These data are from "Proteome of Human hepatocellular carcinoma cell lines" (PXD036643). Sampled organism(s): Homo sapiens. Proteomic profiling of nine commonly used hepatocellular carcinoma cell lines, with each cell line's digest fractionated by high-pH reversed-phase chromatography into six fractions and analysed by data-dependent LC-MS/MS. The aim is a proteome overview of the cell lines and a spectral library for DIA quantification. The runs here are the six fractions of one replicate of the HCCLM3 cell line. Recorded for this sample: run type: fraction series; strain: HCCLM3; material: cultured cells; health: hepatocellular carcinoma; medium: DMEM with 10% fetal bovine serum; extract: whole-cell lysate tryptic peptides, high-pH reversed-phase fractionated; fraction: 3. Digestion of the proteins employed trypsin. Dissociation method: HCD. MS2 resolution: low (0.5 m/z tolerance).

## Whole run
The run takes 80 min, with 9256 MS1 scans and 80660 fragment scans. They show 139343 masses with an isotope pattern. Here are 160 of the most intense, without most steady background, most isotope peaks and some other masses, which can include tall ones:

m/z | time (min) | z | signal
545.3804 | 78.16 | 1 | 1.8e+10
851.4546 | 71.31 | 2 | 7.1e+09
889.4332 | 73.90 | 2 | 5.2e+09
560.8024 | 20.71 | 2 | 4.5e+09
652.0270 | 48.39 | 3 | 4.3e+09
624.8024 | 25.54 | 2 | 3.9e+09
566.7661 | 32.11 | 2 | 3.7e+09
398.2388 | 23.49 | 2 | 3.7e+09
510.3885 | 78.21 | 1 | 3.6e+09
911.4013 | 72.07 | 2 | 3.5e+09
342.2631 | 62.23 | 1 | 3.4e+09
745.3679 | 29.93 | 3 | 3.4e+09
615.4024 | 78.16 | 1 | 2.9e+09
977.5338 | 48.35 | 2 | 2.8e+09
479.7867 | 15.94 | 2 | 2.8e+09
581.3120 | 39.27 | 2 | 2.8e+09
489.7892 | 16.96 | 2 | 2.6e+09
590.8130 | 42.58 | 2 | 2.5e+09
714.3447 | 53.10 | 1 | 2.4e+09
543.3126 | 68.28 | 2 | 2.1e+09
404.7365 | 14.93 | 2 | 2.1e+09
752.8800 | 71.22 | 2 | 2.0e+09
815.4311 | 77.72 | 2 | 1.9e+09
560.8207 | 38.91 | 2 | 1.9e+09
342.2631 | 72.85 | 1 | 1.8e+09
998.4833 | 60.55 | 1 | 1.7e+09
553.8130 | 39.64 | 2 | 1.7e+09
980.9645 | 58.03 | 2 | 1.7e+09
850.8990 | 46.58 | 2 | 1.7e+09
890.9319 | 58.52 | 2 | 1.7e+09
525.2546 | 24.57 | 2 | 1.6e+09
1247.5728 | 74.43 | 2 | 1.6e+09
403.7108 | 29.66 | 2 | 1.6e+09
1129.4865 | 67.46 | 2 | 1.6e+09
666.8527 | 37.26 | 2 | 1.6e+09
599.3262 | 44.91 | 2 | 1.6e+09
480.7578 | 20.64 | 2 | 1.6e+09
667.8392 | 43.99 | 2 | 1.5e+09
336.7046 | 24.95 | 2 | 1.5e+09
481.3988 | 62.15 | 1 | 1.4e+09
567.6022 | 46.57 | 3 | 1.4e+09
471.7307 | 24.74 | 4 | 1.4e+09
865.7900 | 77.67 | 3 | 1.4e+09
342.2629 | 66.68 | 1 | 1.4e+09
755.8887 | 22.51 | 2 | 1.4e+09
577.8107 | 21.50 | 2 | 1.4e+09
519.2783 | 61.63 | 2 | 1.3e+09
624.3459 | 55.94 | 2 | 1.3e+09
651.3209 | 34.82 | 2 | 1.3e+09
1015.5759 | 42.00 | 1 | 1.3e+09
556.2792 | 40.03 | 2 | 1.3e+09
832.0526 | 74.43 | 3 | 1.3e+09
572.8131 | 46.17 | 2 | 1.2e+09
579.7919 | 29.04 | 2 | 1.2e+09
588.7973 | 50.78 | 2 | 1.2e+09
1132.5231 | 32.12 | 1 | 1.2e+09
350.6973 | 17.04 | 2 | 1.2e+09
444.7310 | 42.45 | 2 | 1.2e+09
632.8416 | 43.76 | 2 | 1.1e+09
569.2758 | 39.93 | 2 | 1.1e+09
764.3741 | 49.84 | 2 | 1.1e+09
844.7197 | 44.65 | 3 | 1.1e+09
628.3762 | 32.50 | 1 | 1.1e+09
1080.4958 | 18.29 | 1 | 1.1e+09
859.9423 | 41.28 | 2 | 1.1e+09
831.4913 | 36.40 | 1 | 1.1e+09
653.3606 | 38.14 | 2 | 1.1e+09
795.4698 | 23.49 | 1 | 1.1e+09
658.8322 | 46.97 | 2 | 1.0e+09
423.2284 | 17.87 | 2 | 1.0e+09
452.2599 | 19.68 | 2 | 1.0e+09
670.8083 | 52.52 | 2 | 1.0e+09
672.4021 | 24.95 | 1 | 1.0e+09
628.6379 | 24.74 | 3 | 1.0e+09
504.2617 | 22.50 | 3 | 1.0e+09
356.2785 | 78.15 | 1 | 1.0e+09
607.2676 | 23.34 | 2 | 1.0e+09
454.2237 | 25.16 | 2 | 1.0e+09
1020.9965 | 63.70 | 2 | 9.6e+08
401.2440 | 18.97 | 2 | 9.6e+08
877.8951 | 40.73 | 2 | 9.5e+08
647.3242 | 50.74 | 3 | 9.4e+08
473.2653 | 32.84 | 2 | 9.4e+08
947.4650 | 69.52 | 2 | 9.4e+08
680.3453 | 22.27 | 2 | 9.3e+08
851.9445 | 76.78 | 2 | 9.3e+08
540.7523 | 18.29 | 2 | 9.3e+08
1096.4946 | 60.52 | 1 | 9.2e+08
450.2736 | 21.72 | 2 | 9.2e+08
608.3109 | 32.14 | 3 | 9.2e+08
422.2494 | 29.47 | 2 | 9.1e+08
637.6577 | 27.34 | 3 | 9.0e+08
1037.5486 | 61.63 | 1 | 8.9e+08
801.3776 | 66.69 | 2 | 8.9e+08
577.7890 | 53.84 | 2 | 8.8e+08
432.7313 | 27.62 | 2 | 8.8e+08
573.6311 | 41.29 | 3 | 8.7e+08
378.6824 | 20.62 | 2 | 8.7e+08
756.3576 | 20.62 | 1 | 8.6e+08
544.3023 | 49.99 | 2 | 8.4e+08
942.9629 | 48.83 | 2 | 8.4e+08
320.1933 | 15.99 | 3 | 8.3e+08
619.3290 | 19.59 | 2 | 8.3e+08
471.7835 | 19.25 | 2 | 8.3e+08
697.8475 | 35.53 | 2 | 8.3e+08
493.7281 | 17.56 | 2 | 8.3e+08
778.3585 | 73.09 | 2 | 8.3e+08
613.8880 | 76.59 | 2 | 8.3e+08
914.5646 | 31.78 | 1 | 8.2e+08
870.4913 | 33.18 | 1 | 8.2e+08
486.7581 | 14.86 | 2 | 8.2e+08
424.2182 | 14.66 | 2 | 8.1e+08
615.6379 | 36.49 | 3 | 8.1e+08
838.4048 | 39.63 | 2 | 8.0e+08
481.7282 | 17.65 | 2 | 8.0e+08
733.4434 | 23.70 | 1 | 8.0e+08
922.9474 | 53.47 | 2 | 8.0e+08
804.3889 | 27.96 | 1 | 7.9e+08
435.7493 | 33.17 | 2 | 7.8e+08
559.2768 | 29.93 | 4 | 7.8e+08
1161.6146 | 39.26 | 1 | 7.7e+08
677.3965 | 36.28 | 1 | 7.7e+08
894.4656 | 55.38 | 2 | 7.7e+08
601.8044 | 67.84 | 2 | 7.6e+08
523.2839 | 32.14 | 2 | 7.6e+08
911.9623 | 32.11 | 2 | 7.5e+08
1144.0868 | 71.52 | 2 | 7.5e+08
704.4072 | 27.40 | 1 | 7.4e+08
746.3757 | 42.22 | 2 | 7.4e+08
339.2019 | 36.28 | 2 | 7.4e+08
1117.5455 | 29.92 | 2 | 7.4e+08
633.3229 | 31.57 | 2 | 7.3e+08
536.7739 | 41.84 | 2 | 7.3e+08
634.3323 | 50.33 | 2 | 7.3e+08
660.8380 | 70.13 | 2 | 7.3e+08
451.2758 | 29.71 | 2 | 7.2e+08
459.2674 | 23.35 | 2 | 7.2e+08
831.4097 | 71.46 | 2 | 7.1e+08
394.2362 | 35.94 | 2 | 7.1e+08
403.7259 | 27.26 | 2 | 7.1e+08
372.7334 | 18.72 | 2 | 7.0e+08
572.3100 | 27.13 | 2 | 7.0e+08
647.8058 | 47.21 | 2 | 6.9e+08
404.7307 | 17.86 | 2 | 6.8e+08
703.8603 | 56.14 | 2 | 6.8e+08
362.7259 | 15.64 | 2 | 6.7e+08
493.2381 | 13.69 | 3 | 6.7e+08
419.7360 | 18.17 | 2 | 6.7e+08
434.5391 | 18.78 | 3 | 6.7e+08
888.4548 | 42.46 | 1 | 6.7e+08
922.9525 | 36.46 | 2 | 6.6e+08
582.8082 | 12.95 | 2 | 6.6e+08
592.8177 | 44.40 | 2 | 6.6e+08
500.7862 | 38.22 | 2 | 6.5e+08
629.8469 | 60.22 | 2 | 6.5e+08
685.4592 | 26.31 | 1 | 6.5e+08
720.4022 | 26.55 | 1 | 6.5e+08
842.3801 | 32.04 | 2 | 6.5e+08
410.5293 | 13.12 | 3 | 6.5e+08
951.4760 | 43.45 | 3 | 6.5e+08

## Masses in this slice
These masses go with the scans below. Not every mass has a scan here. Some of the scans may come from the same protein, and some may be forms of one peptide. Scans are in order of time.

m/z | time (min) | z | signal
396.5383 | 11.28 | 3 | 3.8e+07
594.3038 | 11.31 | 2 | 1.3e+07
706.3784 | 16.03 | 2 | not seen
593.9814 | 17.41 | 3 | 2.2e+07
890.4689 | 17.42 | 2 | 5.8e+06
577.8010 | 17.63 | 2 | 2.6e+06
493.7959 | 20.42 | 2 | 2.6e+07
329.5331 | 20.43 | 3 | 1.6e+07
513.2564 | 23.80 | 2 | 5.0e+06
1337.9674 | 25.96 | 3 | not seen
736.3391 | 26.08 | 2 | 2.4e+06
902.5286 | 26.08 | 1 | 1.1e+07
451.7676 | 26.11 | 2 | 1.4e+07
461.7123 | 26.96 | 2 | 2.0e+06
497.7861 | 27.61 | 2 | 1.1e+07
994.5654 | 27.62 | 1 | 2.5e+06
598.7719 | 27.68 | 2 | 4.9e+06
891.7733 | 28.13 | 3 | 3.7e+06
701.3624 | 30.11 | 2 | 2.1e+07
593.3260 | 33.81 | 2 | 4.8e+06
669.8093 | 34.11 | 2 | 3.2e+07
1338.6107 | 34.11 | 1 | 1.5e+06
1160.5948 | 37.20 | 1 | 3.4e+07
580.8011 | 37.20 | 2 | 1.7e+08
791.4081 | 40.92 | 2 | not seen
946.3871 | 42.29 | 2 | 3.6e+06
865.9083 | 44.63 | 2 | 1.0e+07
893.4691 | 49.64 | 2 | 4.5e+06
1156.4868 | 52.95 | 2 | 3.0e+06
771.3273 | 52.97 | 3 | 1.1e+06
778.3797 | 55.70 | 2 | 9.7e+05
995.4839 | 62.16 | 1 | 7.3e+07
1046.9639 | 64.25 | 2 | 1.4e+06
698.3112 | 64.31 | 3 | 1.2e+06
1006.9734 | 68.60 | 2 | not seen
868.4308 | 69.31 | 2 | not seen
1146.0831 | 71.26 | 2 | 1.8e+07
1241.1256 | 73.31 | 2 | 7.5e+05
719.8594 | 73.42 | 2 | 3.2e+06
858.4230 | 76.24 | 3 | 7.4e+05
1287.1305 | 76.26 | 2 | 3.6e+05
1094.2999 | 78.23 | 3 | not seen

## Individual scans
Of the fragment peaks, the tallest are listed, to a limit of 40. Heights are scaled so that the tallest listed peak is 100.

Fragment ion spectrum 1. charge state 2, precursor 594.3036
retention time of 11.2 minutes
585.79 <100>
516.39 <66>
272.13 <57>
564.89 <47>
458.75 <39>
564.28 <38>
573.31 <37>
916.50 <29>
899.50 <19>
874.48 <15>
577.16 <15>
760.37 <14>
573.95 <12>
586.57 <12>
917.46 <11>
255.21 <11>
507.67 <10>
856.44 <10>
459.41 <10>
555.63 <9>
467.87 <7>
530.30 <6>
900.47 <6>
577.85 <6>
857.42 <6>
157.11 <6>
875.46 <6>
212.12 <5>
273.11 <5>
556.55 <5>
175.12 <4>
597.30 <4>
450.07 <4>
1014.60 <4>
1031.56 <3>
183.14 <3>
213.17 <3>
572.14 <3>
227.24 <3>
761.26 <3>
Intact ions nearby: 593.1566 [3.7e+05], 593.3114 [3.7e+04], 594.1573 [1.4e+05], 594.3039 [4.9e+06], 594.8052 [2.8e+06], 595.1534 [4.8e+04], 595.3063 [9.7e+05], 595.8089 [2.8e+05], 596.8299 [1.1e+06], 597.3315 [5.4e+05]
First choice: RDPNNYRPR
Certainty: 99%
Peak labels: {"157.11": "y1-H2O", "175.12": "y1", "255.21": "b2-NH3 or y2-NH3", "272.13": "b2 or y2", "458.75": "y7²⁺ or b7²⁺", "516.39": "y8²⁺", "585.79": "precursor-H2O²⁺", "597.30": "b5", "760.37": "b6", "761.26": "b6 13C", "899.50": "y7-NH3 or b7-NH3", "916.50": "y7 or b7", "1014.60": "y8-NH3", "1031.56": "y8"}

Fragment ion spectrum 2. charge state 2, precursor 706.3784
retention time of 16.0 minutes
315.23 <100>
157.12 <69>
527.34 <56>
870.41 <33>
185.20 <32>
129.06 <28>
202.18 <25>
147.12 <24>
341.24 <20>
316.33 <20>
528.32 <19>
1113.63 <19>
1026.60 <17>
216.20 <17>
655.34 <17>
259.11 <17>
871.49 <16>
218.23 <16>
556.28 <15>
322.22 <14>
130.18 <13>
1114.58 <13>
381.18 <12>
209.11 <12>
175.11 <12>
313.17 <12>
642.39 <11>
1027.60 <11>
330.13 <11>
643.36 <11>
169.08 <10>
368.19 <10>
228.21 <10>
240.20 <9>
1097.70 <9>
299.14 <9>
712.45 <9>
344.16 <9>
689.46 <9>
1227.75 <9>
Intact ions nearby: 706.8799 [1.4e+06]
First choice: ALNSGVSQKPDPAK
Certainty: 99%
Peak labels: {"129.06": "y1-H2O", "147.12": "y1", "157.12": "a2", "185.20": "b2", "218.23": "y2", "299.14": "b3", "315.23": "y3", "368.19": "b4-H2O", "527.34": "y5", "528.32": "y5 13C", "655.34": "y6", "870.41": "y8", "871.49": "y8 13C", "1026.60": "y10", "1027.60": "y10 13C", "1097.70": "b11", "1113.63": "y11", "1114.58": "y11 13C", "1227.75": "y12"}

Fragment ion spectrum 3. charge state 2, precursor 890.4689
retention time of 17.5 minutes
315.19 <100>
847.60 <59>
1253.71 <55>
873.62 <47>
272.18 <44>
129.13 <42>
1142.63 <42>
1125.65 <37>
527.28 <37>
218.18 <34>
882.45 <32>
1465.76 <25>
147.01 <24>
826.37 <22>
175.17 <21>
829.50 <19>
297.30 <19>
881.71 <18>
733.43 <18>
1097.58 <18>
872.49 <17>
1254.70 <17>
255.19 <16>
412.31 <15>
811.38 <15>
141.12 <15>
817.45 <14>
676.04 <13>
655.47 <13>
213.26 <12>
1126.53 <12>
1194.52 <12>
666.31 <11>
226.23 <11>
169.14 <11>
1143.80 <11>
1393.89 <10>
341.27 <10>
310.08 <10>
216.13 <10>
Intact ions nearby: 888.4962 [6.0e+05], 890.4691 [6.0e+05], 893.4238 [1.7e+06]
Compared with scan 2, this peptide measures about 368.18 Da heavier. The peaks in common include scan 2's y1, y2, y3, y5 and y6. Shifted by that mass: that scan's b11 to 1465.76 (b14 here).
First choice: RDPALNSGVSQKPDPAK
Certainty: 99%
Peak labels: {"129.13": "a1 or y1-H2O", "147.01": "y1", "218.18": "y2", "255.19": "b2-NH3", "272.18": "b2", "297.30": "y3-H2O", "315.19": "y3", "341.27": "a3", "412.31": "a4 or y4-H2O", "527.28": "y5", "655.47": "y6", "676.04": "b13²⁺", "733.43": "b14²⁺", "811.38": "b8", "817.45": "b16²⁺", "881.71": "precursor-H2O²⁺", "1097.58": "a11", "1125.65": "b11", "1126.53": "b11 13C", "1253.71": "b12", "1254.70": "b12 13C", "1465.76": "b14"}

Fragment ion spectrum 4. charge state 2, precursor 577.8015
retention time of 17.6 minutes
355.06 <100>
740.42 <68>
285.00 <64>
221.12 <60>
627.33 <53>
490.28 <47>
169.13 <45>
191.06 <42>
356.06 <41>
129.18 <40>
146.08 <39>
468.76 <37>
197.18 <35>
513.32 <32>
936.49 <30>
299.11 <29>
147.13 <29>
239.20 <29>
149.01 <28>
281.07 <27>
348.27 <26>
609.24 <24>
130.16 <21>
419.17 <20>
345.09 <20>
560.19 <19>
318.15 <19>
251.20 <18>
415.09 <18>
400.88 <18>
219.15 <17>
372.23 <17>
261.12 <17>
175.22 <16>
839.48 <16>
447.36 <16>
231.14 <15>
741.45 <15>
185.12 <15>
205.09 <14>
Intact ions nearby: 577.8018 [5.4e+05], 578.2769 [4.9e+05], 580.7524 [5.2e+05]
First choice: MSPVLHTQNK
Certainty: 99%
Peak labels: {"129.18": "y1-H2O", "147.13": "y1", "191.06": "a2", "219.15": "b2", "261.12": "y2", "299.11": "b3-NH3", "372.23": "y3-NH3", "415.09": "b4", "468.76": "y8²⁺", "490.28": "y4", "609.24": "y5-H2O", "627.33": "y5", "740.42": "y6", "741.45": "y6 13C", "839.48": "y7", "936.49": "y8"}

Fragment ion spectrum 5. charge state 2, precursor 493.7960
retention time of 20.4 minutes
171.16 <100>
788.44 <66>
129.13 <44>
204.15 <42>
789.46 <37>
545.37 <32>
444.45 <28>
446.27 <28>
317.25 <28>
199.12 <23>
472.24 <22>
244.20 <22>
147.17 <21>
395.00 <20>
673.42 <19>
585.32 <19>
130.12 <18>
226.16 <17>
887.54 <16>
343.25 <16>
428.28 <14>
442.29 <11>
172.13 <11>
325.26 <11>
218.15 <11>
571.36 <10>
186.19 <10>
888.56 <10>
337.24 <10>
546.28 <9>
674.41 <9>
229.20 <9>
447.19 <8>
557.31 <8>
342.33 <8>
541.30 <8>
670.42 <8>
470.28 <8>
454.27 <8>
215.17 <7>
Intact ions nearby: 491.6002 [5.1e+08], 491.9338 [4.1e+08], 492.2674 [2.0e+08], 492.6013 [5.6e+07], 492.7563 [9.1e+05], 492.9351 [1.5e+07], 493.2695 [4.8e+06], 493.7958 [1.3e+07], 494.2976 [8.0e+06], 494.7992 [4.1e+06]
First choice: VVDKVEIGK
Certainty: 99%
Peak labels: {"129.13": "y1-H2O", "147.17": "y1", "171.16": "a2", "186.19": "y2-H2O", "199.12": "b2", "204.15": "y2", "317.25": "y3", "337.24": "y6²⁺", "395.00": "y7²⁺", "428.28": "y4-H2O", "442.29": "b4", "444.45": "y8²⁺", "446.27": "y4", "447.19": "y4 13C", "541.30": "b5", "545.37": "y5", "546.28": "y5 13C", "670.42": "b6", "673.42": "y6", "674.41": "y6 13C", "788.44": "y7", "789.46": "y7 13C", "887.54": "y8", "888.56": "y8 13C"}

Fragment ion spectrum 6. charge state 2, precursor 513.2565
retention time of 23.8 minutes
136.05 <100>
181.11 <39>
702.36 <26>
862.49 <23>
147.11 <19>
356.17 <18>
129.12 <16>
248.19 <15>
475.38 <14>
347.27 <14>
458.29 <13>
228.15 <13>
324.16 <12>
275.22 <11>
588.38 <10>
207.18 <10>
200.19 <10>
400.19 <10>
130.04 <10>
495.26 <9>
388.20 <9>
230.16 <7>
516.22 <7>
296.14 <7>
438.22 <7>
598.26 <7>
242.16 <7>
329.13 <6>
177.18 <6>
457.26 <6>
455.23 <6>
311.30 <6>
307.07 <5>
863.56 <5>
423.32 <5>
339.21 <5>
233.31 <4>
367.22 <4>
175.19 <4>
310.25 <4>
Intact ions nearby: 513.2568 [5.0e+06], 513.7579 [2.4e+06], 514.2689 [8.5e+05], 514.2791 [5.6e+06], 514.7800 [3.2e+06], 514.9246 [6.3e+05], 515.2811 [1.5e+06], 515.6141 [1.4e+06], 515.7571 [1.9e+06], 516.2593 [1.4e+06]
First choice: YC(cam)NIQVTK
Certainty: 99%
Peak labels: {"129.12": "y1-H2O", "147.11": "y1", "230.16": "y2-H2O", "248.19": "y2", "296.14": "a2", "307.07": "b2-NH3", "324.16": "b2", "347.27": "y3", "438.22": "b3", "457.26": "y4-H2O", "458.29": "y4-NH3", "475.38": "y4", "588.38": "y5", "702.36": "y6", "862.49": "y7", "863.56": "y7 13C"}

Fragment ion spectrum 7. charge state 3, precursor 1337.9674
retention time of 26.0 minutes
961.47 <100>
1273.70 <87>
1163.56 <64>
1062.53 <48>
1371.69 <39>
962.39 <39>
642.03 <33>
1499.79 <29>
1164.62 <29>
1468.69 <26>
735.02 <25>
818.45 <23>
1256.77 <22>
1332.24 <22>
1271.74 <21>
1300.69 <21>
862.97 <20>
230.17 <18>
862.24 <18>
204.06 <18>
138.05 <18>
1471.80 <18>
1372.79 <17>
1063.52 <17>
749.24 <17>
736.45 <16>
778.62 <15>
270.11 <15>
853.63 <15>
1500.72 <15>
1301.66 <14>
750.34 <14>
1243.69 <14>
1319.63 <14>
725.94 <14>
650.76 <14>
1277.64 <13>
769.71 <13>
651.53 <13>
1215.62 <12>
First choice: TQSEESRPQSLQQPATSTTETPASPAHTTPQTQSTSGR picked at isotope +1
Certainty: 90%
Peak labels: {"230.17": "b2", "650.76": "y12²⁺", "735.02": "y14²⁺", "736.45": "y7", "778.62": "y15²⁺", "818.45": "b7", "961.47": "y9", "962.39": "y9 13C", "1062.53": "y10", "1063.52": "y10 13C", "1163.56": "y11", "1164.62": "y11 13C", "1215.62": "a11", "1243.69": "b11", "1256.77": "y25²⁺", "1300.69": "y12", "1301.66": "y12 13C", "1371.69": "y13 or b12", "1468.69": "y14", "1471.80": "a13", "1499.79": "b13", "1500.72": "b13 13C"}

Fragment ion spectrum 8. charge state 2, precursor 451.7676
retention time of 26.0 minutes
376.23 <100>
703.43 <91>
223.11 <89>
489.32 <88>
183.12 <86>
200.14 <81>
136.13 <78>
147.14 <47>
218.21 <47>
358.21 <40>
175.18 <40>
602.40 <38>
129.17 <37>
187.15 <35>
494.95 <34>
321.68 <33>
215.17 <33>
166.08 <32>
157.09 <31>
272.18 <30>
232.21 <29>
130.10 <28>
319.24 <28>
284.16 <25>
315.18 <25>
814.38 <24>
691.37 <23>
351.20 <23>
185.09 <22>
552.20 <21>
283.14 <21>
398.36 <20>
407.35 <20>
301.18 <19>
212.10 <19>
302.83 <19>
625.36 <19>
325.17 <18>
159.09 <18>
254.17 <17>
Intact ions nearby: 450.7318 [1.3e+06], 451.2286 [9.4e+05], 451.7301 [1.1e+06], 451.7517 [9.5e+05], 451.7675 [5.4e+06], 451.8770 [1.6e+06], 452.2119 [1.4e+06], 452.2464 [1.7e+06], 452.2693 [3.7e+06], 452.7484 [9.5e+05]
First choice: AQTLLGTAK
Certainty: 99%
Peak labels: {"129.17": "y1-H2O", "147.14": "y1", "183.12": "b2-NH3", "200.14": "b2", "218.21": "y2", "283.14": "b3-H2O", "284.16": "b3-NH3", "301.18": "b3", "319.24": "y3", "376.23": "y4", "407.35": "y8-H2O²⁺", "489.32": "y5", "602.40": "y6", "703.43": "y7"}

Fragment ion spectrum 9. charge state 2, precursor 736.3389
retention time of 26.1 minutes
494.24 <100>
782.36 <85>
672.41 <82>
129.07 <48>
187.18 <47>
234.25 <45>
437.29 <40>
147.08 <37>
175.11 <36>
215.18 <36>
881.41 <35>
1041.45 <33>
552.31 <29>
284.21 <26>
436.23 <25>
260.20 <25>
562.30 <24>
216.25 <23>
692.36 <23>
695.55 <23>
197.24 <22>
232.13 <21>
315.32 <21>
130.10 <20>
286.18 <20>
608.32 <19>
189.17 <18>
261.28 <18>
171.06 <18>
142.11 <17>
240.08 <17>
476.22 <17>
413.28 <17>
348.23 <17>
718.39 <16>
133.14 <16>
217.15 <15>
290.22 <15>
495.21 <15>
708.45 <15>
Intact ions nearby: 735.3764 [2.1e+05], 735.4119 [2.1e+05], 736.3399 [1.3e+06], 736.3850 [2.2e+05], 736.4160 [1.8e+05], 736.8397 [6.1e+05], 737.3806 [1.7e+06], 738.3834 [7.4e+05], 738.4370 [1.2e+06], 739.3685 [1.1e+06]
First choice: LTSEC(cam)VSSNPYSK
Certainty: 99%
Peak labels: {"129.07": "y1-H2O", "147.08": "y1", "187.18": "a2", "197.24": "b2-H2O", "215.18": "b2", "234.25": "y2", "284.21": "b3-H2O", "348.23": "y6²⁺", "413.28": "b4-H2O", "476.22": "y4-H2O", "494.24": "y4", "495.21": "y4 13C", "608.32": "y5", "782.36": "y7", "881.41": "y8", "1041.45": "y9"}

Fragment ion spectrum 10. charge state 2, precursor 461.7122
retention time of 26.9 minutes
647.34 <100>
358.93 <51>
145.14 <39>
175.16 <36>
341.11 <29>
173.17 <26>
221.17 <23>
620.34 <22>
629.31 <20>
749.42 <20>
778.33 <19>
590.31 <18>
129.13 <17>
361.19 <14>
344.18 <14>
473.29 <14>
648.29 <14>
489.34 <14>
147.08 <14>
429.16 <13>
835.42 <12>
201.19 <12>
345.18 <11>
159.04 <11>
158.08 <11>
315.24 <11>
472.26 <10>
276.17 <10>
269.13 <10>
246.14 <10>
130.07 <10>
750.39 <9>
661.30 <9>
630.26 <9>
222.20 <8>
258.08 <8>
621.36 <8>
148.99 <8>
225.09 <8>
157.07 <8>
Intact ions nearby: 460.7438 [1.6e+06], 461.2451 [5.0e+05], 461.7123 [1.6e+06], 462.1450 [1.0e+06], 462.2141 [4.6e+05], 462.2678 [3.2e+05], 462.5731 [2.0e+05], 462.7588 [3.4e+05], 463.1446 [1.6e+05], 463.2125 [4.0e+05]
First choice: SGMGTQWR
Certainty: 99%
Peak labels: {"145.14": "b2", "157.07": "y1-H2O", "158.08": "y1-NH3", "159.04": "immonium W", "175.16": "y1", "258.08": "b3-H2O", "276.17": "b3", "344.18": "y2-NH3", "361.19": "y2", "472.26": "y3-NH3", "489.34": "y3", "590.31": "y4", "629.31": "y5-H2O", "630.26": "y5-H2O 13C", "647.34": "y5", "648.29": "y5 13C", "778.33": "y6", "835.42": "y7"}

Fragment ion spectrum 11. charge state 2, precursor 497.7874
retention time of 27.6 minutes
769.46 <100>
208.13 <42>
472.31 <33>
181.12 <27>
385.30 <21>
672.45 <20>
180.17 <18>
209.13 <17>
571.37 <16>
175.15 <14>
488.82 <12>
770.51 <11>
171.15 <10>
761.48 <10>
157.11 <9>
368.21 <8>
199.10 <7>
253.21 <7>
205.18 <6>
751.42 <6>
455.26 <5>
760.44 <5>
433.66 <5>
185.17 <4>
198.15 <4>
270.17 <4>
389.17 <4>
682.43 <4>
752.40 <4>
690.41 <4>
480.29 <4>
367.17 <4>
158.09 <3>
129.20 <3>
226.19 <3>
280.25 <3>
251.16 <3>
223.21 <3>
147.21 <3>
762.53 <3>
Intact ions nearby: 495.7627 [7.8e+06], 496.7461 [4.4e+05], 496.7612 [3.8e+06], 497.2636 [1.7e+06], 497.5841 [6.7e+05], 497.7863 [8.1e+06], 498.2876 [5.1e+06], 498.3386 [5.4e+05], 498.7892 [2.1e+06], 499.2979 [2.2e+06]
First choice: QPPTVSPIR
Certainty: 99%
Peak labels: {"157.11": "y1-H2O", "175.15": "y1", "198.15": "a2", "208.13": "b2-H2O", "226.19": "b2", "270.17": "y2-H2O", "367.17": "y3-H2O", "368.21": "y3-NH3", "385.30": "y3", "455.26": "y4-NH3", "472.31": "y4", "488.82": "precursor-H2O²⁺", "571.37": "y5", "672.45": "y6", "690.41": "b7-NH3", "751.42": "y7-H2O", "769.46": "y7", "770.51": "y7 13C"}

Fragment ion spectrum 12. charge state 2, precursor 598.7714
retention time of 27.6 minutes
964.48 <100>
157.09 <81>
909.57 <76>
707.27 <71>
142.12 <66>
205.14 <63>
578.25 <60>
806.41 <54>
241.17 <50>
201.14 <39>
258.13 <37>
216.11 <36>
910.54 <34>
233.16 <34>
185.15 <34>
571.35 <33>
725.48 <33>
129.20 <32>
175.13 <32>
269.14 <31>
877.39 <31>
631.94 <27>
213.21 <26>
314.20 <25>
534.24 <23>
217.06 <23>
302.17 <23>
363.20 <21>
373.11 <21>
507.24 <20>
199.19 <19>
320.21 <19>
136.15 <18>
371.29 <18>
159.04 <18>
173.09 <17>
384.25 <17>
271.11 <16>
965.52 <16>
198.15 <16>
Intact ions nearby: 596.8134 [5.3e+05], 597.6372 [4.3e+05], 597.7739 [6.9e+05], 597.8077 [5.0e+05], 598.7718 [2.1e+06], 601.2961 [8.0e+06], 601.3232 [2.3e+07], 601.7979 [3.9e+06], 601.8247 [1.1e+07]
First choice: TMSAVEAATC(cam)R
Certainty: 99%
Peak labels: {"157.09": "y1-H2O", "175.13": "y1", "205.14": "a2", "233.16": "b2", "302.17": "b3-H2O", "320.21": "b3", "363.20": "a4", "373.11": "b4-H2O", "507.24": "y4", "578.25": "y5", "707.27": "y6", "806.41": "y7", "877.39": "y8", "964.48": "y9", "965.52": "y9 13C"}

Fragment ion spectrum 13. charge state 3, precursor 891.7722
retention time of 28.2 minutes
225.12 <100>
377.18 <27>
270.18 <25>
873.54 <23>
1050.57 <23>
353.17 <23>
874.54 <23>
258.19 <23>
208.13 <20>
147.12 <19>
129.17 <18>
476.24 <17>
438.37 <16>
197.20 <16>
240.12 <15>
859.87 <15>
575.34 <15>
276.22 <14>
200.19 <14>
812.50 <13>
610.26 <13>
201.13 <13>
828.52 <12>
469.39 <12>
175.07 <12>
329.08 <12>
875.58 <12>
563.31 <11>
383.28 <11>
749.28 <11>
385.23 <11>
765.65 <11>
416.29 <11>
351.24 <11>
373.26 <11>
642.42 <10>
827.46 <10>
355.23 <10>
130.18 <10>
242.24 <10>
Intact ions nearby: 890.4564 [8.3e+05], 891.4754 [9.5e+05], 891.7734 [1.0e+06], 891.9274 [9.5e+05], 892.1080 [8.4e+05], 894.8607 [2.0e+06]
First choice: SHQGAEQQQQQHHVFISQVVTEK
Certainty: 90%
Peak labels: {"129.17": "y1-H2O", "147.12": "y1", "225.12": "b2", "258.19": "y2-H2O", "276.22": "y2", "353.17": "b3", "377.18": "y3", "476.24": "y4", "575.34": "y5", "610.26": "b6", "812.50": "b14²⁺", "1050.57": "y9"}

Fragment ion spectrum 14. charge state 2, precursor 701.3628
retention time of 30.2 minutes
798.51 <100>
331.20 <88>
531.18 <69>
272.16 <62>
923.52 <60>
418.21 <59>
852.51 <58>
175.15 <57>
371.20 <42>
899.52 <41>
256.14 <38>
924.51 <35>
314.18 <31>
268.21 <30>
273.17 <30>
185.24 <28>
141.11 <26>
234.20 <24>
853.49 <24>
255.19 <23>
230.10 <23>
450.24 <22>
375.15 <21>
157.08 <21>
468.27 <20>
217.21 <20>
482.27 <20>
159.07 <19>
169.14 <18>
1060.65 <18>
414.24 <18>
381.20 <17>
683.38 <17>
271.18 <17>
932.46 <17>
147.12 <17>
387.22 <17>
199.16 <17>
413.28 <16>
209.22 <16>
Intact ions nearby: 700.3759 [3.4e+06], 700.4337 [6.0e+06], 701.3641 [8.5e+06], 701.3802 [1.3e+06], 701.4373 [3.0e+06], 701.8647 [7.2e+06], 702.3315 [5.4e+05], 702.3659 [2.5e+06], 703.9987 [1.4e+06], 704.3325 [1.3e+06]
First choice: GTDTQTPAVLSPSK
Certainty: 99%
Peak labels: {"141.11": "b2-H2O", "147.12": "y1", "159.07": "b2", "217.21": "y2-NH3", "234.20": "y2", "256.14": "b3-H2O", "314.18": "y3-NH3", "331.20": "y3", "375.15": "b4", "418.21": "y4", "450.24": "y9²⁺", "531.18": "y5", "683.38": "y7-H2O or b7-H2O", "798.51": "y8", "899.52": "y9"}

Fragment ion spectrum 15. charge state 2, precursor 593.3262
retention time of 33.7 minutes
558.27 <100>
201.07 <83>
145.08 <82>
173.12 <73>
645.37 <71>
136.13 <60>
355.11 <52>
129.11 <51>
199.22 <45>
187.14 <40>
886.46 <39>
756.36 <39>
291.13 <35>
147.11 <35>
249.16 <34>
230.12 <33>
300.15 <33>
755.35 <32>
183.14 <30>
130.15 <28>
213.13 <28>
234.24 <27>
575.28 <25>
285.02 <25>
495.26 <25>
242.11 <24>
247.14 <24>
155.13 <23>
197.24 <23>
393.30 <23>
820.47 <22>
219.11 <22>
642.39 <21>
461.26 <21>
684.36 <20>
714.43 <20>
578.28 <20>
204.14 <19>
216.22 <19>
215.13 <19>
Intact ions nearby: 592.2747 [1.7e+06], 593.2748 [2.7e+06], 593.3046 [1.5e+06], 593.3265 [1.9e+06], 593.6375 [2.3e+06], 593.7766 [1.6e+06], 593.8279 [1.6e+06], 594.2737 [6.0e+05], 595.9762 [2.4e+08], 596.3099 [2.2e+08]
First choice: EAVLQSPGLSGK
Certainty: 99%
Peak labels: {"129.11": "y1-H2O", "147.11": "y1", "173.12": "a2", "183.14": "b2-H2O", "201.07": "b2", "204.14": "y2", "291.13": "y3", "300.15": "b3", "461.26": "y5", "558.27": "y6", "645.37": "y7", "886.46": "y9"}

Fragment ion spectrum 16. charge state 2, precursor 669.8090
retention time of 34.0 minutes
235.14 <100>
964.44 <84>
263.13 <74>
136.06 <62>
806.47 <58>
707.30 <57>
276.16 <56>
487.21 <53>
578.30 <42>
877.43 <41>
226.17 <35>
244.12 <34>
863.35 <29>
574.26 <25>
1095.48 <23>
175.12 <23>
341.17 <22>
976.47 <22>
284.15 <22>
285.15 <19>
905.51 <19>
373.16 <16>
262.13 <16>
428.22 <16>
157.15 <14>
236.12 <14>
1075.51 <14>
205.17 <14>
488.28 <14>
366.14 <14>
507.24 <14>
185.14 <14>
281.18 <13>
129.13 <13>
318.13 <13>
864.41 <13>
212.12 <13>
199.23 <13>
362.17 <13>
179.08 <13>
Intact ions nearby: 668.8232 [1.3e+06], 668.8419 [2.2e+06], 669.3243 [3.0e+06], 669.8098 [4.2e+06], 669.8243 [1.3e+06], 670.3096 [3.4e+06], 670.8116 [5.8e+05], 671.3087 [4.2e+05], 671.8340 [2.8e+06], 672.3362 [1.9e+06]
Compared with scan 12, this peptide measures about 142.08 Da heavier. Recurring here: scan 12's y1, y4, y5, y6, y7, y8 and y9.
First choice: AATMSAVEAATC(cam)R
Certainty: 99%
Peak labels: {"157.15": "y1-H2O", "175.12": "y1", "226.17": "b3-H2O", "244.12": "b3", "318.13": "y2-NH3", "507.24": "y4", "578.30": "y5", "707.30": "y6", "806.47": "y7", "877.43": "y8", "964.44": "y9", "976.47": "a11", "1095.48": "y10"}

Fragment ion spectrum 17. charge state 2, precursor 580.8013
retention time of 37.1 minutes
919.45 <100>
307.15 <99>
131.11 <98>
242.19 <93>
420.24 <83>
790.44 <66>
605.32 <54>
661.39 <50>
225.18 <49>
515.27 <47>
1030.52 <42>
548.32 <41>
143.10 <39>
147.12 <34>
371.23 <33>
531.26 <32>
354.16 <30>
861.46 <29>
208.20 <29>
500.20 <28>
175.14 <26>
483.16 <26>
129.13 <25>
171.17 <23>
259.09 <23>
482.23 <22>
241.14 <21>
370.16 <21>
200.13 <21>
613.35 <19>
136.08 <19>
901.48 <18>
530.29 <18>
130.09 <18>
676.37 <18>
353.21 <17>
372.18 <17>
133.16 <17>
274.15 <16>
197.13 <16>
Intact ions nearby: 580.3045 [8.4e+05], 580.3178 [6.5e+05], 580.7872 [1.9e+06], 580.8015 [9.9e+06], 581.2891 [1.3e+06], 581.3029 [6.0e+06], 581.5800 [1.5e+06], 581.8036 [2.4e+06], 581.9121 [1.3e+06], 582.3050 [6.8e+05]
First choice: LQEELQLC(cam)K
Certainty: 99%
Peak labels: {"129.13": "y1-H2O", "147.12": "y1", "225.18": "b2-NH3", "242.19": "b2", "307.15": "y2", "353.21": "b3-H2O", "354.16": "b3-NH3", "371.23": "b3", "420.24": "y3", "482.23": "b4-H2O", "483.16": "b4-NH3", "500.20": "b4", "530.29": "y4-H2O", "548.32": "y4", "613.35": "b5", "661.39": "y5", "790.44": "y6", "901.48": "y7-H2O", "919.45": "y7"}

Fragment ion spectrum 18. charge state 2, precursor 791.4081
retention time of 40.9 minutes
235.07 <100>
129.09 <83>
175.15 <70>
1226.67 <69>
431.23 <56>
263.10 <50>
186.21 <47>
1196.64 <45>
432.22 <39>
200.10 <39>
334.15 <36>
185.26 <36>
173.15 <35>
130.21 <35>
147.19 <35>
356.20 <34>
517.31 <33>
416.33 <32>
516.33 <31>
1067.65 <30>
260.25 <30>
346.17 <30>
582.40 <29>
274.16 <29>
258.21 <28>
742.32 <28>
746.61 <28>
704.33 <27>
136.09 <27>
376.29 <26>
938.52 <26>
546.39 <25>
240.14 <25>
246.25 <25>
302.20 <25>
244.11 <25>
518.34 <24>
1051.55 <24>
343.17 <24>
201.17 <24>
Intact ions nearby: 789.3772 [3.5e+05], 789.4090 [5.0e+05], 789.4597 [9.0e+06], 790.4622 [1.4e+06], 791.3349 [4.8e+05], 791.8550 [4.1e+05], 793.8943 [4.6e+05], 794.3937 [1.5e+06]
First choice: LSGKEESFTSLEVR
Certainty: 99%
Peak labels: {"173.15": "a2", "175.15": "y1", "201.17": "b2", "240.14": "b3-H2O", "258.21": "b3", "274.16": "y2", "516.33": "y4", "704.33": "y6", "938.52": "y8", "1067.65": "y9", "1196.64": "y10"}

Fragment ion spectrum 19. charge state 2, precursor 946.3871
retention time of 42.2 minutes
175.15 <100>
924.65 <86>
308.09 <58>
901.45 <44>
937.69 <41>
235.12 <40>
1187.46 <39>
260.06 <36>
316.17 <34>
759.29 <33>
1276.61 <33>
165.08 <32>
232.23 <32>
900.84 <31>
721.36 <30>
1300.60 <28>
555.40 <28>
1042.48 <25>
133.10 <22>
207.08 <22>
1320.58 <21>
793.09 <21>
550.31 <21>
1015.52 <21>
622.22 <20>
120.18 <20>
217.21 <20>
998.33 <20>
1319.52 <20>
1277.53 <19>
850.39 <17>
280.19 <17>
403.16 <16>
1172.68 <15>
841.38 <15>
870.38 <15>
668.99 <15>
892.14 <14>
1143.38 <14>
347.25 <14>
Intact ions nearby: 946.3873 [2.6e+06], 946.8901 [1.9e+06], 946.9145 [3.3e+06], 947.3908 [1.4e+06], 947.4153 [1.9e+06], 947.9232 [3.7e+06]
First choice: FC(cam)FTPHTEEGC(cam)LSER and a sodium ion in place of a proton (+21.982 Da), position not fixed by the fragments
Certainty: 40%
Peak labels: {"175.15": "y1", "280.19": "a2", "308.09": "b2", "668.99": "y11²⁺", "721.36": "y6", "793.09": "y13²⁺", "850.39": "y7", "937.69": "precursor-H2O²⁺", "1042.48": "b8", "1143.38": "a9", "1319.52": "y11-NH3"}

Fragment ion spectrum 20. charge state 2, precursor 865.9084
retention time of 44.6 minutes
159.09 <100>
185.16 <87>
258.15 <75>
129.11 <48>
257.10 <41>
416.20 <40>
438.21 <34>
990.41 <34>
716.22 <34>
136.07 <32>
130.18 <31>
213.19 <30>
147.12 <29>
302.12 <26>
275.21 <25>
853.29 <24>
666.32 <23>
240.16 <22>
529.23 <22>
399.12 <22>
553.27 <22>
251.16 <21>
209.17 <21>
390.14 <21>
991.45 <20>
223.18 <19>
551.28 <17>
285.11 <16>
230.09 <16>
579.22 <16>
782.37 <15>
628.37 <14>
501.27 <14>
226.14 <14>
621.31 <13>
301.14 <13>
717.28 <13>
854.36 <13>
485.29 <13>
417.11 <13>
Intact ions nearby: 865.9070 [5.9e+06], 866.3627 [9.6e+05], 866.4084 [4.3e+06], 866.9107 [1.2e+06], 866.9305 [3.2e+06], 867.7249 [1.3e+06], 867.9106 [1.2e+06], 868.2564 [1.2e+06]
First choice: VIWDNIHANDYDQK
Certainty: 99%
Peak labels: {"129.11": "y1-H2O", "136.07": "immonium Y", "147.12": "y1", "159.09": "immonium W", "185.16": "a2", "213.19": "b2", "257.10": "y2-H2O", "258.15": "y2-NH3", "275.21": "y2", "390.14": "y3", "399.12": "b3", "553.27": "y4", "628.37": "b5", "782.37": "y6", "853.29": "y7", "854.36": "y7 13C", "990.41": "y8", "991.45": "y8 13C"}

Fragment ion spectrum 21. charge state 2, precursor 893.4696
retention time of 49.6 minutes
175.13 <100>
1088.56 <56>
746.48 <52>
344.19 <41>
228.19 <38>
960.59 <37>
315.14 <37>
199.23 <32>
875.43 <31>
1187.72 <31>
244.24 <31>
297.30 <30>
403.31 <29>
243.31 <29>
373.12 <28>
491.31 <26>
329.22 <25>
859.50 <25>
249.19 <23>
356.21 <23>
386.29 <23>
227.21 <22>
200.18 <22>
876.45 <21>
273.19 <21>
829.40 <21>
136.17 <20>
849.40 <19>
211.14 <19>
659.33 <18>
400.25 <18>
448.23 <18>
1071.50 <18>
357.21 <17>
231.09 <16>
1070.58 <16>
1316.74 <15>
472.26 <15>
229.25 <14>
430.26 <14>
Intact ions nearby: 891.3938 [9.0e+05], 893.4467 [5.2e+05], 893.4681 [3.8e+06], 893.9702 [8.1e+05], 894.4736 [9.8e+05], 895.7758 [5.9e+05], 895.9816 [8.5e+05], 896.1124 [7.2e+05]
First choice: IIDQEVQTLSGGELQR
Certainty: 99%
Peak labels: {"175.13": "y1", "199.23": "a2", "227.21": "b2", "430.26": "y8²⁺", "659.33": "y6", "746.48": "y7", "859.50": "y8", "960.59": "y9", "1070.58": "y10-H2O", "1071.50": "y10-NH3", "1088.56": "y10", "1187.72": "y11", "1316.74": "y12"}

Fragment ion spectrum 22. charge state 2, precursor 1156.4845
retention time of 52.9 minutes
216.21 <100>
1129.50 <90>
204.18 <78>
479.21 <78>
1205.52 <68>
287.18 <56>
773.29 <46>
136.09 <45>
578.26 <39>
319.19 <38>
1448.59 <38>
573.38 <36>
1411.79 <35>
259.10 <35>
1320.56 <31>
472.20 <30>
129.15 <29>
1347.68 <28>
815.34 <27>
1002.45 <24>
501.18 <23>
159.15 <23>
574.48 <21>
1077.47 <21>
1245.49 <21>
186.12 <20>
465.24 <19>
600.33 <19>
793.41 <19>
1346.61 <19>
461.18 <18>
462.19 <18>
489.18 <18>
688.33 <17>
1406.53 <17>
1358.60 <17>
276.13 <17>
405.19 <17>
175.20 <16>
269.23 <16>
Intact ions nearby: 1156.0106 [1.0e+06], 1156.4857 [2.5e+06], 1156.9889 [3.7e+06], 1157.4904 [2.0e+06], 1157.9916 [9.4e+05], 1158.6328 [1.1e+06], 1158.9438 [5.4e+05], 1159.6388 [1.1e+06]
First choice: TGGAYGEDLGADYNLSQVC(cam)DGK with a sodium ion in place of a proton (+21.982 Da) (unlocalised)
Certainty: 90%
Peak labels: {"129.15": "y1-H2O", "136.09": "immonium Y", "159.15": "b2", "186.12": "y2-H2O", "204.18": "y2", "216.21": "b3", "269.23": "b4-H2O", "287.18": "b4", "319.19": "y3", "461.18": "y4-H2O", "479.21": "y4", "489.18": "b6-H2O", "578.26": "y5", "688.33": "y6-H2O", "793.41": "y7", "1002.45": "y9-H2O", "1077.47": "y20²⁺", "1129.50": "b12", "1320.56": "y11", "1406.53": "b14", "1448.59": "y13"}

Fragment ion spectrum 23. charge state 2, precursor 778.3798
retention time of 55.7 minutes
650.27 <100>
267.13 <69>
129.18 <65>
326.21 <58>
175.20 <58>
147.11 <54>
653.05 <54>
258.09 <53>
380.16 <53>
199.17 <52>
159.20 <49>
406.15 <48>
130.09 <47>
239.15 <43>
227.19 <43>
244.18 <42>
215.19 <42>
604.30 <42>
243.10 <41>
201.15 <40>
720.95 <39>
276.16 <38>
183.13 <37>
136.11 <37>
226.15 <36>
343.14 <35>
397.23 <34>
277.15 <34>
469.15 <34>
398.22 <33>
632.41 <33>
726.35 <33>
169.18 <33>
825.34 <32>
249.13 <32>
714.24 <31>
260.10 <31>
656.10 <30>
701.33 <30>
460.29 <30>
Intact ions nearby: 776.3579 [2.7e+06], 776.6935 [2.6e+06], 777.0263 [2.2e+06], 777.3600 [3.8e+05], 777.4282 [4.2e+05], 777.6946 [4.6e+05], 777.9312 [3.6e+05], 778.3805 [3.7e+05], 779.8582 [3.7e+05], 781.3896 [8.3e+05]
First choice: HEMAWAVVNEIEK
Certainty: 99%
Peak labels: {"147.11": "y1", "159.20": "immonium W", "239.15": "a2", "249.13": "b2-H2O", "267.13": "b2", "276.16": "y2", "380.16": "b3-H2O", "469.15": "b4", "632.41": "y5", "726.35": "b6", "825.34": "b7"}

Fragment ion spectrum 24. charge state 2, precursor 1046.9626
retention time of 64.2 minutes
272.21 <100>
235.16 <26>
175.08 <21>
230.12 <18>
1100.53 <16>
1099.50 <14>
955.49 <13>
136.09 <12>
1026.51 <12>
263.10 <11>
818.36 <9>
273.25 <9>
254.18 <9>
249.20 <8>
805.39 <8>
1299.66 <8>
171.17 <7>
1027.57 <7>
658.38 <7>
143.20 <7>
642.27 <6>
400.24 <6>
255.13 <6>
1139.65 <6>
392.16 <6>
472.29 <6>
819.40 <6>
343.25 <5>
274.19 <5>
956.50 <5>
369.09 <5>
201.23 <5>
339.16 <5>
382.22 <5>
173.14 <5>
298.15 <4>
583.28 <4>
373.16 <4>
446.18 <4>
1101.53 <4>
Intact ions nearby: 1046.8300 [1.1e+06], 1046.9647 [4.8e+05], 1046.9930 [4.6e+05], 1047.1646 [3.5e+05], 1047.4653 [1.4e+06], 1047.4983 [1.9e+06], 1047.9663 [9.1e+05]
First choice: DFEADDTC(cam)LAHC(cam)WVVVR
Certainty: 99%
Peak labels: {"175.08": "y1", "235.16": "a2", "263.10": "b2", "274.19": "y2", "373.16": "y3", "392.16": "b3", "446.18": "b4-NH3", "472.29": "y4", "658.38": "y5", "818.36": "y6", "819.40": "y6 13C", "955.49": "y7", "956.50": "y7 13C", "1026.51": "y8", "1027.57": "y8 13C", "1139.65": "y9", "1299.66": "y10"}

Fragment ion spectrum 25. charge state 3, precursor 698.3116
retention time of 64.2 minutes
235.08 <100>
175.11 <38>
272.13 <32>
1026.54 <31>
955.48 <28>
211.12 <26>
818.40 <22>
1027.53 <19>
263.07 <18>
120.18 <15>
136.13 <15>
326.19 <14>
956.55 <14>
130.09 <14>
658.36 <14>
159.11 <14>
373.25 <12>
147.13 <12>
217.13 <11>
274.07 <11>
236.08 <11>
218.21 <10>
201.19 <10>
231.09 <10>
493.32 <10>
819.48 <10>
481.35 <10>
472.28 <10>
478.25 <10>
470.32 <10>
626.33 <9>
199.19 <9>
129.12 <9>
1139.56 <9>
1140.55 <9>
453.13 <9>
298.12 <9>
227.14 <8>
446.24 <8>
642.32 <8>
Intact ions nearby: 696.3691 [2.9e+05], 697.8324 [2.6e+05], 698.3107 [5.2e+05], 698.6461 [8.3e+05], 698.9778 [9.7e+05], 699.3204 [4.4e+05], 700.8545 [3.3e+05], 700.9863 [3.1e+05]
The same neutral mass as scan 24, in a different charge state and at about the same time. The peaks in common include that scan's y2, y3, y4, y5, y6, y7, y8 and y9.
First choice: DFEADDTC(cam)LAHC(cam)WVVVR
Certainty: 99%
Peak labels: {"120.18": "immonium F", "159.11": "immonium W", "175.11": "y1", "235.08": "a2", "263.07": "b2", "274.07": "y2", "373.25": "y3", "472.28": "y4", "658.36": "y5", "818.40": "y6", "819.48": "y6 13C", "955.48": "y7", "956.55": "y7 13C", "1026.54": "y8", "1027.53": "y8 13C", "1139.56": "y9"}

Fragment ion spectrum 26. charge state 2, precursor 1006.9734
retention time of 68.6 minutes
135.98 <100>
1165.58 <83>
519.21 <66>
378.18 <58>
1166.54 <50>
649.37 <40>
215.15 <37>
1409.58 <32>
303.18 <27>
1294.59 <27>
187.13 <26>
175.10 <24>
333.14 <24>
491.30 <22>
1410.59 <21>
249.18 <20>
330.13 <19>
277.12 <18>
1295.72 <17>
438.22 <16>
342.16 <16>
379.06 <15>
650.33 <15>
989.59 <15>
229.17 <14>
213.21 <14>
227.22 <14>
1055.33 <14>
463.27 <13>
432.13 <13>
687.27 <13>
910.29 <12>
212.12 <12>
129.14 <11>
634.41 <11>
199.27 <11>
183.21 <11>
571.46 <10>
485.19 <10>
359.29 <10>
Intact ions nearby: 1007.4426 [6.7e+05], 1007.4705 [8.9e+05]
First choice: DVYLIDEPSAYLDSEQR
Certainty: 99%
Peak labels: {"135.98": "immonium Y", "175.10": "y1", "187.13": "a2", "215.15": "b2", "303.18": "y2", "378.18": "b3", "379.06": "b3 13C", "432.13": "y3", "463.27": "a4", "491.30": "b4", "519.21": "y4", "634.41": "y5", "910.29": "y7", "1165.58": "y10", "1166.54": "y10 13C", "1294.59": "y11", "1295.72": "y11 13C", "1409.58": "y12", "1410.59": "y12 13C"}

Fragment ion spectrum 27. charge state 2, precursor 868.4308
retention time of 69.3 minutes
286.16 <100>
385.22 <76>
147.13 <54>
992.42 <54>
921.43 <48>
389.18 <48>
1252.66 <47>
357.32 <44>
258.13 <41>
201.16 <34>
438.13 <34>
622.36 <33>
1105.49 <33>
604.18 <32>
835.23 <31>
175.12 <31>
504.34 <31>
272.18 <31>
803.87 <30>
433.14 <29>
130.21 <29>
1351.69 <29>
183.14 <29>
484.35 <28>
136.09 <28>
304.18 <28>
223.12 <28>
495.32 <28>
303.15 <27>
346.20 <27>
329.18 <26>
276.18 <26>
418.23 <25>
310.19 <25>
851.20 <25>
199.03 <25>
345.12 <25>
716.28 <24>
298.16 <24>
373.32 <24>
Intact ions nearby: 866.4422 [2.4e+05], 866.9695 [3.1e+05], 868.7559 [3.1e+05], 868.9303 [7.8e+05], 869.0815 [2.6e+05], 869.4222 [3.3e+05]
First choice: GDIVVFLAC(cam)EQDIEK
Certainty: 99%
Peak labels: {"147.13": "y1", "258.13": "a3", "276.18": "y2", "286.16": "b3", "385.22": "b4", "389.18": "y3", "484.35": "b5", "504.34": "y4", "921.43": "y7", "992.42": "y8", "1105.49": "y9", "1252.66": "y10", "1351.69": "y11"}

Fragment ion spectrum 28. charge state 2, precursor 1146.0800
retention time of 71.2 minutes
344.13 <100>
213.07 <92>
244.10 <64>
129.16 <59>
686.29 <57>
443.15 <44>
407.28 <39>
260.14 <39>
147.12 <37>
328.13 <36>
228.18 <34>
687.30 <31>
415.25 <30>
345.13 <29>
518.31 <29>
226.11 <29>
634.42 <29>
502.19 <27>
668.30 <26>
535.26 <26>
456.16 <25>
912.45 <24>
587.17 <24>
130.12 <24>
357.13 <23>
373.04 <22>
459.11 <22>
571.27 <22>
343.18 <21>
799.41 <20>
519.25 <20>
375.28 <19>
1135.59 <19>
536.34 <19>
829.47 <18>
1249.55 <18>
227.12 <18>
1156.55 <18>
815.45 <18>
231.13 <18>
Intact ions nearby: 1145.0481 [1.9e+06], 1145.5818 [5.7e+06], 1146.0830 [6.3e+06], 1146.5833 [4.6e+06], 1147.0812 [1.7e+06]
First choice: KDPDMVKDIINEEEVQFLK picked at isotope +1
Certainty: 25%
Next best: KDPDMVKDIIN(deam)EEEVQFLK, probability 10%
The extra dalton could be deamidation or an isotope peak.
Peak labels (first sequence): {"129.16": "y1-H2O", "147.12": "y1", "226.11": "b2-H2O", "244.10": "b2", "260.14": "y2", "407.28": "y3", "456.16": "b4", "518.31": "y4-NH3", "535.26": "y4", "587.17": "b5", "634.42": "y5", "668.30": "b6-H2O", "686.29": "b6", "687.30": "b6 13C", "912.45": "b8-NH3", "1135.59": "y9"}

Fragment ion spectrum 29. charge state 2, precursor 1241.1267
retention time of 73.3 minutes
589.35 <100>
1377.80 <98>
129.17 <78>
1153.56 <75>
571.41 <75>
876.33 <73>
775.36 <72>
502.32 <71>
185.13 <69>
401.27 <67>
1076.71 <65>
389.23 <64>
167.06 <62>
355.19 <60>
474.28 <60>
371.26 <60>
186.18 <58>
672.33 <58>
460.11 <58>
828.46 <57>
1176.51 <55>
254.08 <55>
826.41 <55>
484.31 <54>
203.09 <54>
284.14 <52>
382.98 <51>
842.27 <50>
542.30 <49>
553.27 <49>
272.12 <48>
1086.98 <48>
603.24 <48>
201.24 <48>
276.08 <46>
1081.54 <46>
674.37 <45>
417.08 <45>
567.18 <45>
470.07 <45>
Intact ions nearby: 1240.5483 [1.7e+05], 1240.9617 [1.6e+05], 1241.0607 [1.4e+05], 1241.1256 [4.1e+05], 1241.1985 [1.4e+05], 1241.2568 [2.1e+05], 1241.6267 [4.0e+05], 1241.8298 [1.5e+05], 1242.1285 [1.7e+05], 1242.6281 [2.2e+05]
First choice: TTEGITSDSLVAETSITSVEELAK
Certainty: 90%
Peak labels: {"129.17": "y1-H2O", "185.13": "b2-H2O", "203.09": "b2", "371.26": "b4-H2O", "389.23": "b4", "460.11": "y4", "484.31": "b5-H2O", "502.32": "b5", "589.35": "y5", "603.24": "b6", "672.33": "b7-H2O", "775.36": "y7", "876.33": "y8", "1076.71": "y10", "1377.80": "y13"}

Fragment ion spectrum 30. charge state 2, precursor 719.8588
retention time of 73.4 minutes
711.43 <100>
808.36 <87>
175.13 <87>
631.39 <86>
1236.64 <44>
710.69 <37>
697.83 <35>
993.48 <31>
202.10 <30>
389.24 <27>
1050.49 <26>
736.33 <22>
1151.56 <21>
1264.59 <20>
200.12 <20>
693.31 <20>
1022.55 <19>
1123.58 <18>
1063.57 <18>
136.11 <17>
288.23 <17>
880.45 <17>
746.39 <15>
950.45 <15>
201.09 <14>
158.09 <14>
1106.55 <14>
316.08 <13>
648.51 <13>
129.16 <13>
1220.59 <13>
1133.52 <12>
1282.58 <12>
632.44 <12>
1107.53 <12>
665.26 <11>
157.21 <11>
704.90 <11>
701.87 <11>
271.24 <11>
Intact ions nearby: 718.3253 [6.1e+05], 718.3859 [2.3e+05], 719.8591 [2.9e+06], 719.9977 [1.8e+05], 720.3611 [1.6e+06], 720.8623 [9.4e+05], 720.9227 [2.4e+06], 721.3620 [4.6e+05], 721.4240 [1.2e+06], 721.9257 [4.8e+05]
First choice: NSNILEDLETLR + a sodium ion in place of a proton (+21.982 Da) (site open)
Certainty: 90%
Peak labels: {"157.21": "y1-H2O", "158.09": "y1-NH3", "175.13": "y1", "202.10": "b2", "271.24": "y2-NH3", "288.23": "y2", "316.08": "b3", "389.24": "y3", "631.39": "y5", "632.44": "y5 13C", "693.31": "b6", "710.69": "precursor-H2O²⁺", "746.39": "y6", "808.36": "b7", "880.45": "y7-NH3", "993.48": "y8-NH3", "1050.49": "b9", "1106.55": "y9-NH3", "1107.53": "y9-NH3 13C", "1123.58": "y9", "1133.52": "b10-H2O", "1151.56": "b10", "1220.59": "y10-NH3", "1236.64": "a11", "1264.59": "b11"}

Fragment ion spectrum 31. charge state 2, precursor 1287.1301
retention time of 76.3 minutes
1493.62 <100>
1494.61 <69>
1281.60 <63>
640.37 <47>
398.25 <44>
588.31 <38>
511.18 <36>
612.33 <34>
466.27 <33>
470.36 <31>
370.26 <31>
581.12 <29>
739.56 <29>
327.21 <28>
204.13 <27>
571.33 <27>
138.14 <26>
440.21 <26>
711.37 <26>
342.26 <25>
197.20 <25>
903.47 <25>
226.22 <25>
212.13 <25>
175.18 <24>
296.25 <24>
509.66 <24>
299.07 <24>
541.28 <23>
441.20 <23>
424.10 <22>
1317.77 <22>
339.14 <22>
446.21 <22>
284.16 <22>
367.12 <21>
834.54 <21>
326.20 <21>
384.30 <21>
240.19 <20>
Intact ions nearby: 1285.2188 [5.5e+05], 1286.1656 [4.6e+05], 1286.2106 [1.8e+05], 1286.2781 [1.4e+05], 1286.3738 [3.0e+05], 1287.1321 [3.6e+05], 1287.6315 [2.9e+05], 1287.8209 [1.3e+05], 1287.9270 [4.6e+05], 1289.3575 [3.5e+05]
First choice: AGVGLLEVVLEPDMSC(cam)GEEAATAVR
Certainty: 90%
Peak labels: {"175.18": "y1", "327.21": "y3-H2O", "370.26": "a5", "398.25": "b5", "446.21": "y4", "511.18": "b6", "571.33": "y6-NH3", "588.31": "y6", "612.33": "a7", "640.37": "b7", "711.37": "a8", "739.56": "b8", "903.47": "y9", "1281.60": "y12", "1493.62": "y14", "1494.61": "y14 13C"}

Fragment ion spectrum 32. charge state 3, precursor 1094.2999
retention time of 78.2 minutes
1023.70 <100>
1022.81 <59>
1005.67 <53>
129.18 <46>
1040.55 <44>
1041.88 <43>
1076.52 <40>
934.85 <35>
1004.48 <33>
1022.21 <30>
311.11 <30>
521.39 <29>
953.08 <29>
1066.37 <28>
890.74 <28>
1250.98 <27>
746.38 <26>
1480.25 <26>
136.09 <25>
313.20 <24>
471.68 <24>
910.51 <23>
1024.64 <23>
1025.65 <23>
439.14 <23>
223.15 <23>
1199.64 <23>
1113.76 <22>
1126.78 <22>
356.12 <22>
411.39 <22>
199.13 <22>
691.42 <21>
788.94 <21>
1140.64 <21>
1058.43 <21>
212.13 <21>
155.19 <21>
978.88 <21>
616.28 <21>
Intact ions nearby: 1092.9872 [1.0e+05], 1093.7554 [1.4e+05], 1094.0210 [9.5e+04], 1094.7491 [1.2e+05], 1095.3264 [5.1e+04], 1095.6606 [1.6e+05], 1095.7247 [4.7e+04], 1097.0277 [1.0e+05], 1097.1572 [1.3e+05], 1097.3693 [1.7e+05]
First choice: unidentified

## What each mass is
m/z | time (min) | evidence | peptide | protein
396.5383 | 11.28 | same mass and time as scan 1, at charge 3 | RDPNNYRPR | ABCE1
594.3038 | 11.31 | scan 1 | RDPNNYRPR | ABCE1
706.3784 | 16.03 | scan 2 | ALNSGVSQKPDPAK | TOP2A
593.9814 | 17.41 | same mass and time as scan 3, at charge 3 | RDPALNSGVSQKPDPAK | TOP2A
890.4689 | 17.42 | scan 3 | RDPALNSGVSQKPDPAK | TOP2A
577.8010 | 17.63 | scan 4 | MSPVLHTQNK | NUP210
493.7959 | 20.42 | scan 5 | VVDKVEIGK | NUP210
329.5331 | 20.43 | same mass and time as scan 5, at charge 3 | VVDKVEIGK | NUP210
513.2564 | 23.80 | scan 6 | YC(cam)NIQVTK | ARCN1
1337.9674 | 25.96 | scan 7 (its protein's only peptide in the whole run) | TQSEESRPQSLQQPATSTTETPASPAHTTPQTQSTSGR picked at isotope +1 | ATF2 (rests on one peptide)
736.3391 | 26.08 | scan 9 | LTSEC(cam)VSSNPYSK | CKAP2L
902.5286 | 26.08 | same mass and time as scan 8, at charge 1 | AQTLLGTAK | PYCR3
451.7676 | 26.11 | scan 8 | AQTLLGTAK | PYCR3
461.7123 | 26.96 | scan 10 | SGMGTQWR | FASN
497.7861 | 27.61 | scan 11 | QPPTVSPIR | NOP2
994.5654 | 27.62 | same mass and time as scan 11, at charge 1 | QPPTVSPIR | NOP2
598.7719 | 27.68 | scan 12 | TMSAVEAATC(cam)R | PYCR3
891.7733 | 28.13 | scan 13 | SHQGAEQQQQQHHVFISQVVTEK | SEC31A
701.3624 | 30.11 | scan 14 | GTDTQTPAVLSPSK | NOP2
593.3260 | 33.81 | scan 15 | EAVLQSPGLSGK | FLII
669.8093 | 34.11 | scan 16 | AATMSAVEAATC(cam)R | PYCR3
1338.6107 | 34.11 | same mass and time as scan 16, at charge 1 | AATMSAVEAATC(cam)R | PYCR3
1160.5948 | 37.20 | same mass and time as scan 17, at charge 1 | LQEELQLC(cam)K | FASN
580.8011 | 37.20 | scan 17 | LQEELQLC(cam)K | FASN
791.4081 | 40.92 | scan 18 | LSGKEESFTSLEVR | ATRX
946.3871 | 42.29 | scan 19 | FC(cam)FTPHTEEGC(cam)LSER with a sodium ion in place of a proton (+21.982 Da) (unlocalised) (only a guess) | FASN, if the peptide is right
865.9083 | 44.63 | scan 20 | VIWDNIHANDYDQK | OGA
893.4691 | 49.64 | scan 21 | IIDQEVQTLSGGELQR | ABCE1
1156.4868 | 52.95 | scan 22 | TGGAYGEDLGADYNLSQVC(cam)DGK, carrying a sodium ion in place of a proton (+21.982 Da) at an undetermined site | FASN
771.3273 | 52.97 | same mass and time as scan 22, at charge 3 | TGGAYGEDLGADYNLSQVC(cam)DGK and a sodium ion in place of a proton (+21.982 Da), position not fixed by the fragments | FASN
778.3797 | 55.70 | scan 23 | HEMAWAVVNEIEK | SMC6
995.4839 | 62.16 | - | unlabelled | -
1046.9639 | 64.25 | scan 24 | DFEADDTC(cam)LAHC(cam)WVVVR | THG1L
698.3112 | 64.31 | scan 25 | DFEADDTC(cam)LAHC(cam)WVVVR | THG1L
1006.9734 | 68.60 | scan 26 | DVYLIDEPSAYLDSEQR | ABCE1
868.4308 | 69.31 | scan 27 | GDIVVFLAC(cam)EQDIEK | DHX32
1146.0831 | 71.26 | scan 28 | KDPDMVKDIINEEEVQFLK picked at isotope +1 (only a guess) | AARS1, if the peptide is right
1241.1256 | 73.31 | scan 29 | TTEGITSDSLVAETSITSVEELAK | CKAP2L
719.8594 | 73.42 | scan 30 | NSNILEDLETLR, carrying a sodium ion in place of a proton (+21.982 Da) at an undetermined site | ARCN1
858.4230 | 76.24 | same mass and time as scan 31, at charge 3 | AGVGLLEVVLEPDMSC(cam)GEEAATAVR | GATB
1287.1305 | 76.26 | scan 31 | AGVGLLEVVLEPDMSC(cam)GEEAATAVR | GATB
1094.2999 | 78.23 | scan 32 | unlabelled | -

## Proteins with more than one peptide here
- Scans 1, 21 and 26: 3 peptides of ATP-binding cassette sub-family E member 1 (ABCE1, P61221). These scans cover residues 454-469, 481-497 and 568-576 of its 599 residues.
- Scans 2 and 3: 2 peptides of DNA topoisomerase 2-alpha (TOP2A, P11388). These scans cover residues 1443-1459 of its 1531 residues.
- Scans 4 and 5: 2 peptides of Nuclear pore membrane glycoprotein 210 (NUP210, Q8TEM1). These scans cover residues 985-993 and 1381-1390 of its 1887 residues.
- Scans 6 and 30: 2 peptides of Coatomer subunit delta (ARCN1, P48444). These scans cover residues 73-84 and 478-485 of its 511 residues.
- Scans 8, 12 and 16: 3 peptides of Pyrroline-5-carboxylate reductase 3 (PYCR3, Q53H96). These scans cover residues 210-218 and 255-267 of its 274 residues.
- Scans 9 and 29: 2 peptides of Cytoskeleton-associated protein 2-like (CKAP2L, Q8IYA6). These scans cover residues 103-115 and 605-628 of its 745 residues.
- Scans 10, 17 and 22: 3 peptides of Fatty acid synthase (FASN, P49327). These scans cover residues 497-504, 1134-1142 and 2450-2471 of its 2511 residues. Scan 19 may belong here too.
- Scans 11 and 14: 2 peptides of 28S rRNA (cytosine(4447)-C(5))-methyltransferase (NOP2, P46087). These scans cover residues 722-735 and 781-789 of its 812 residues.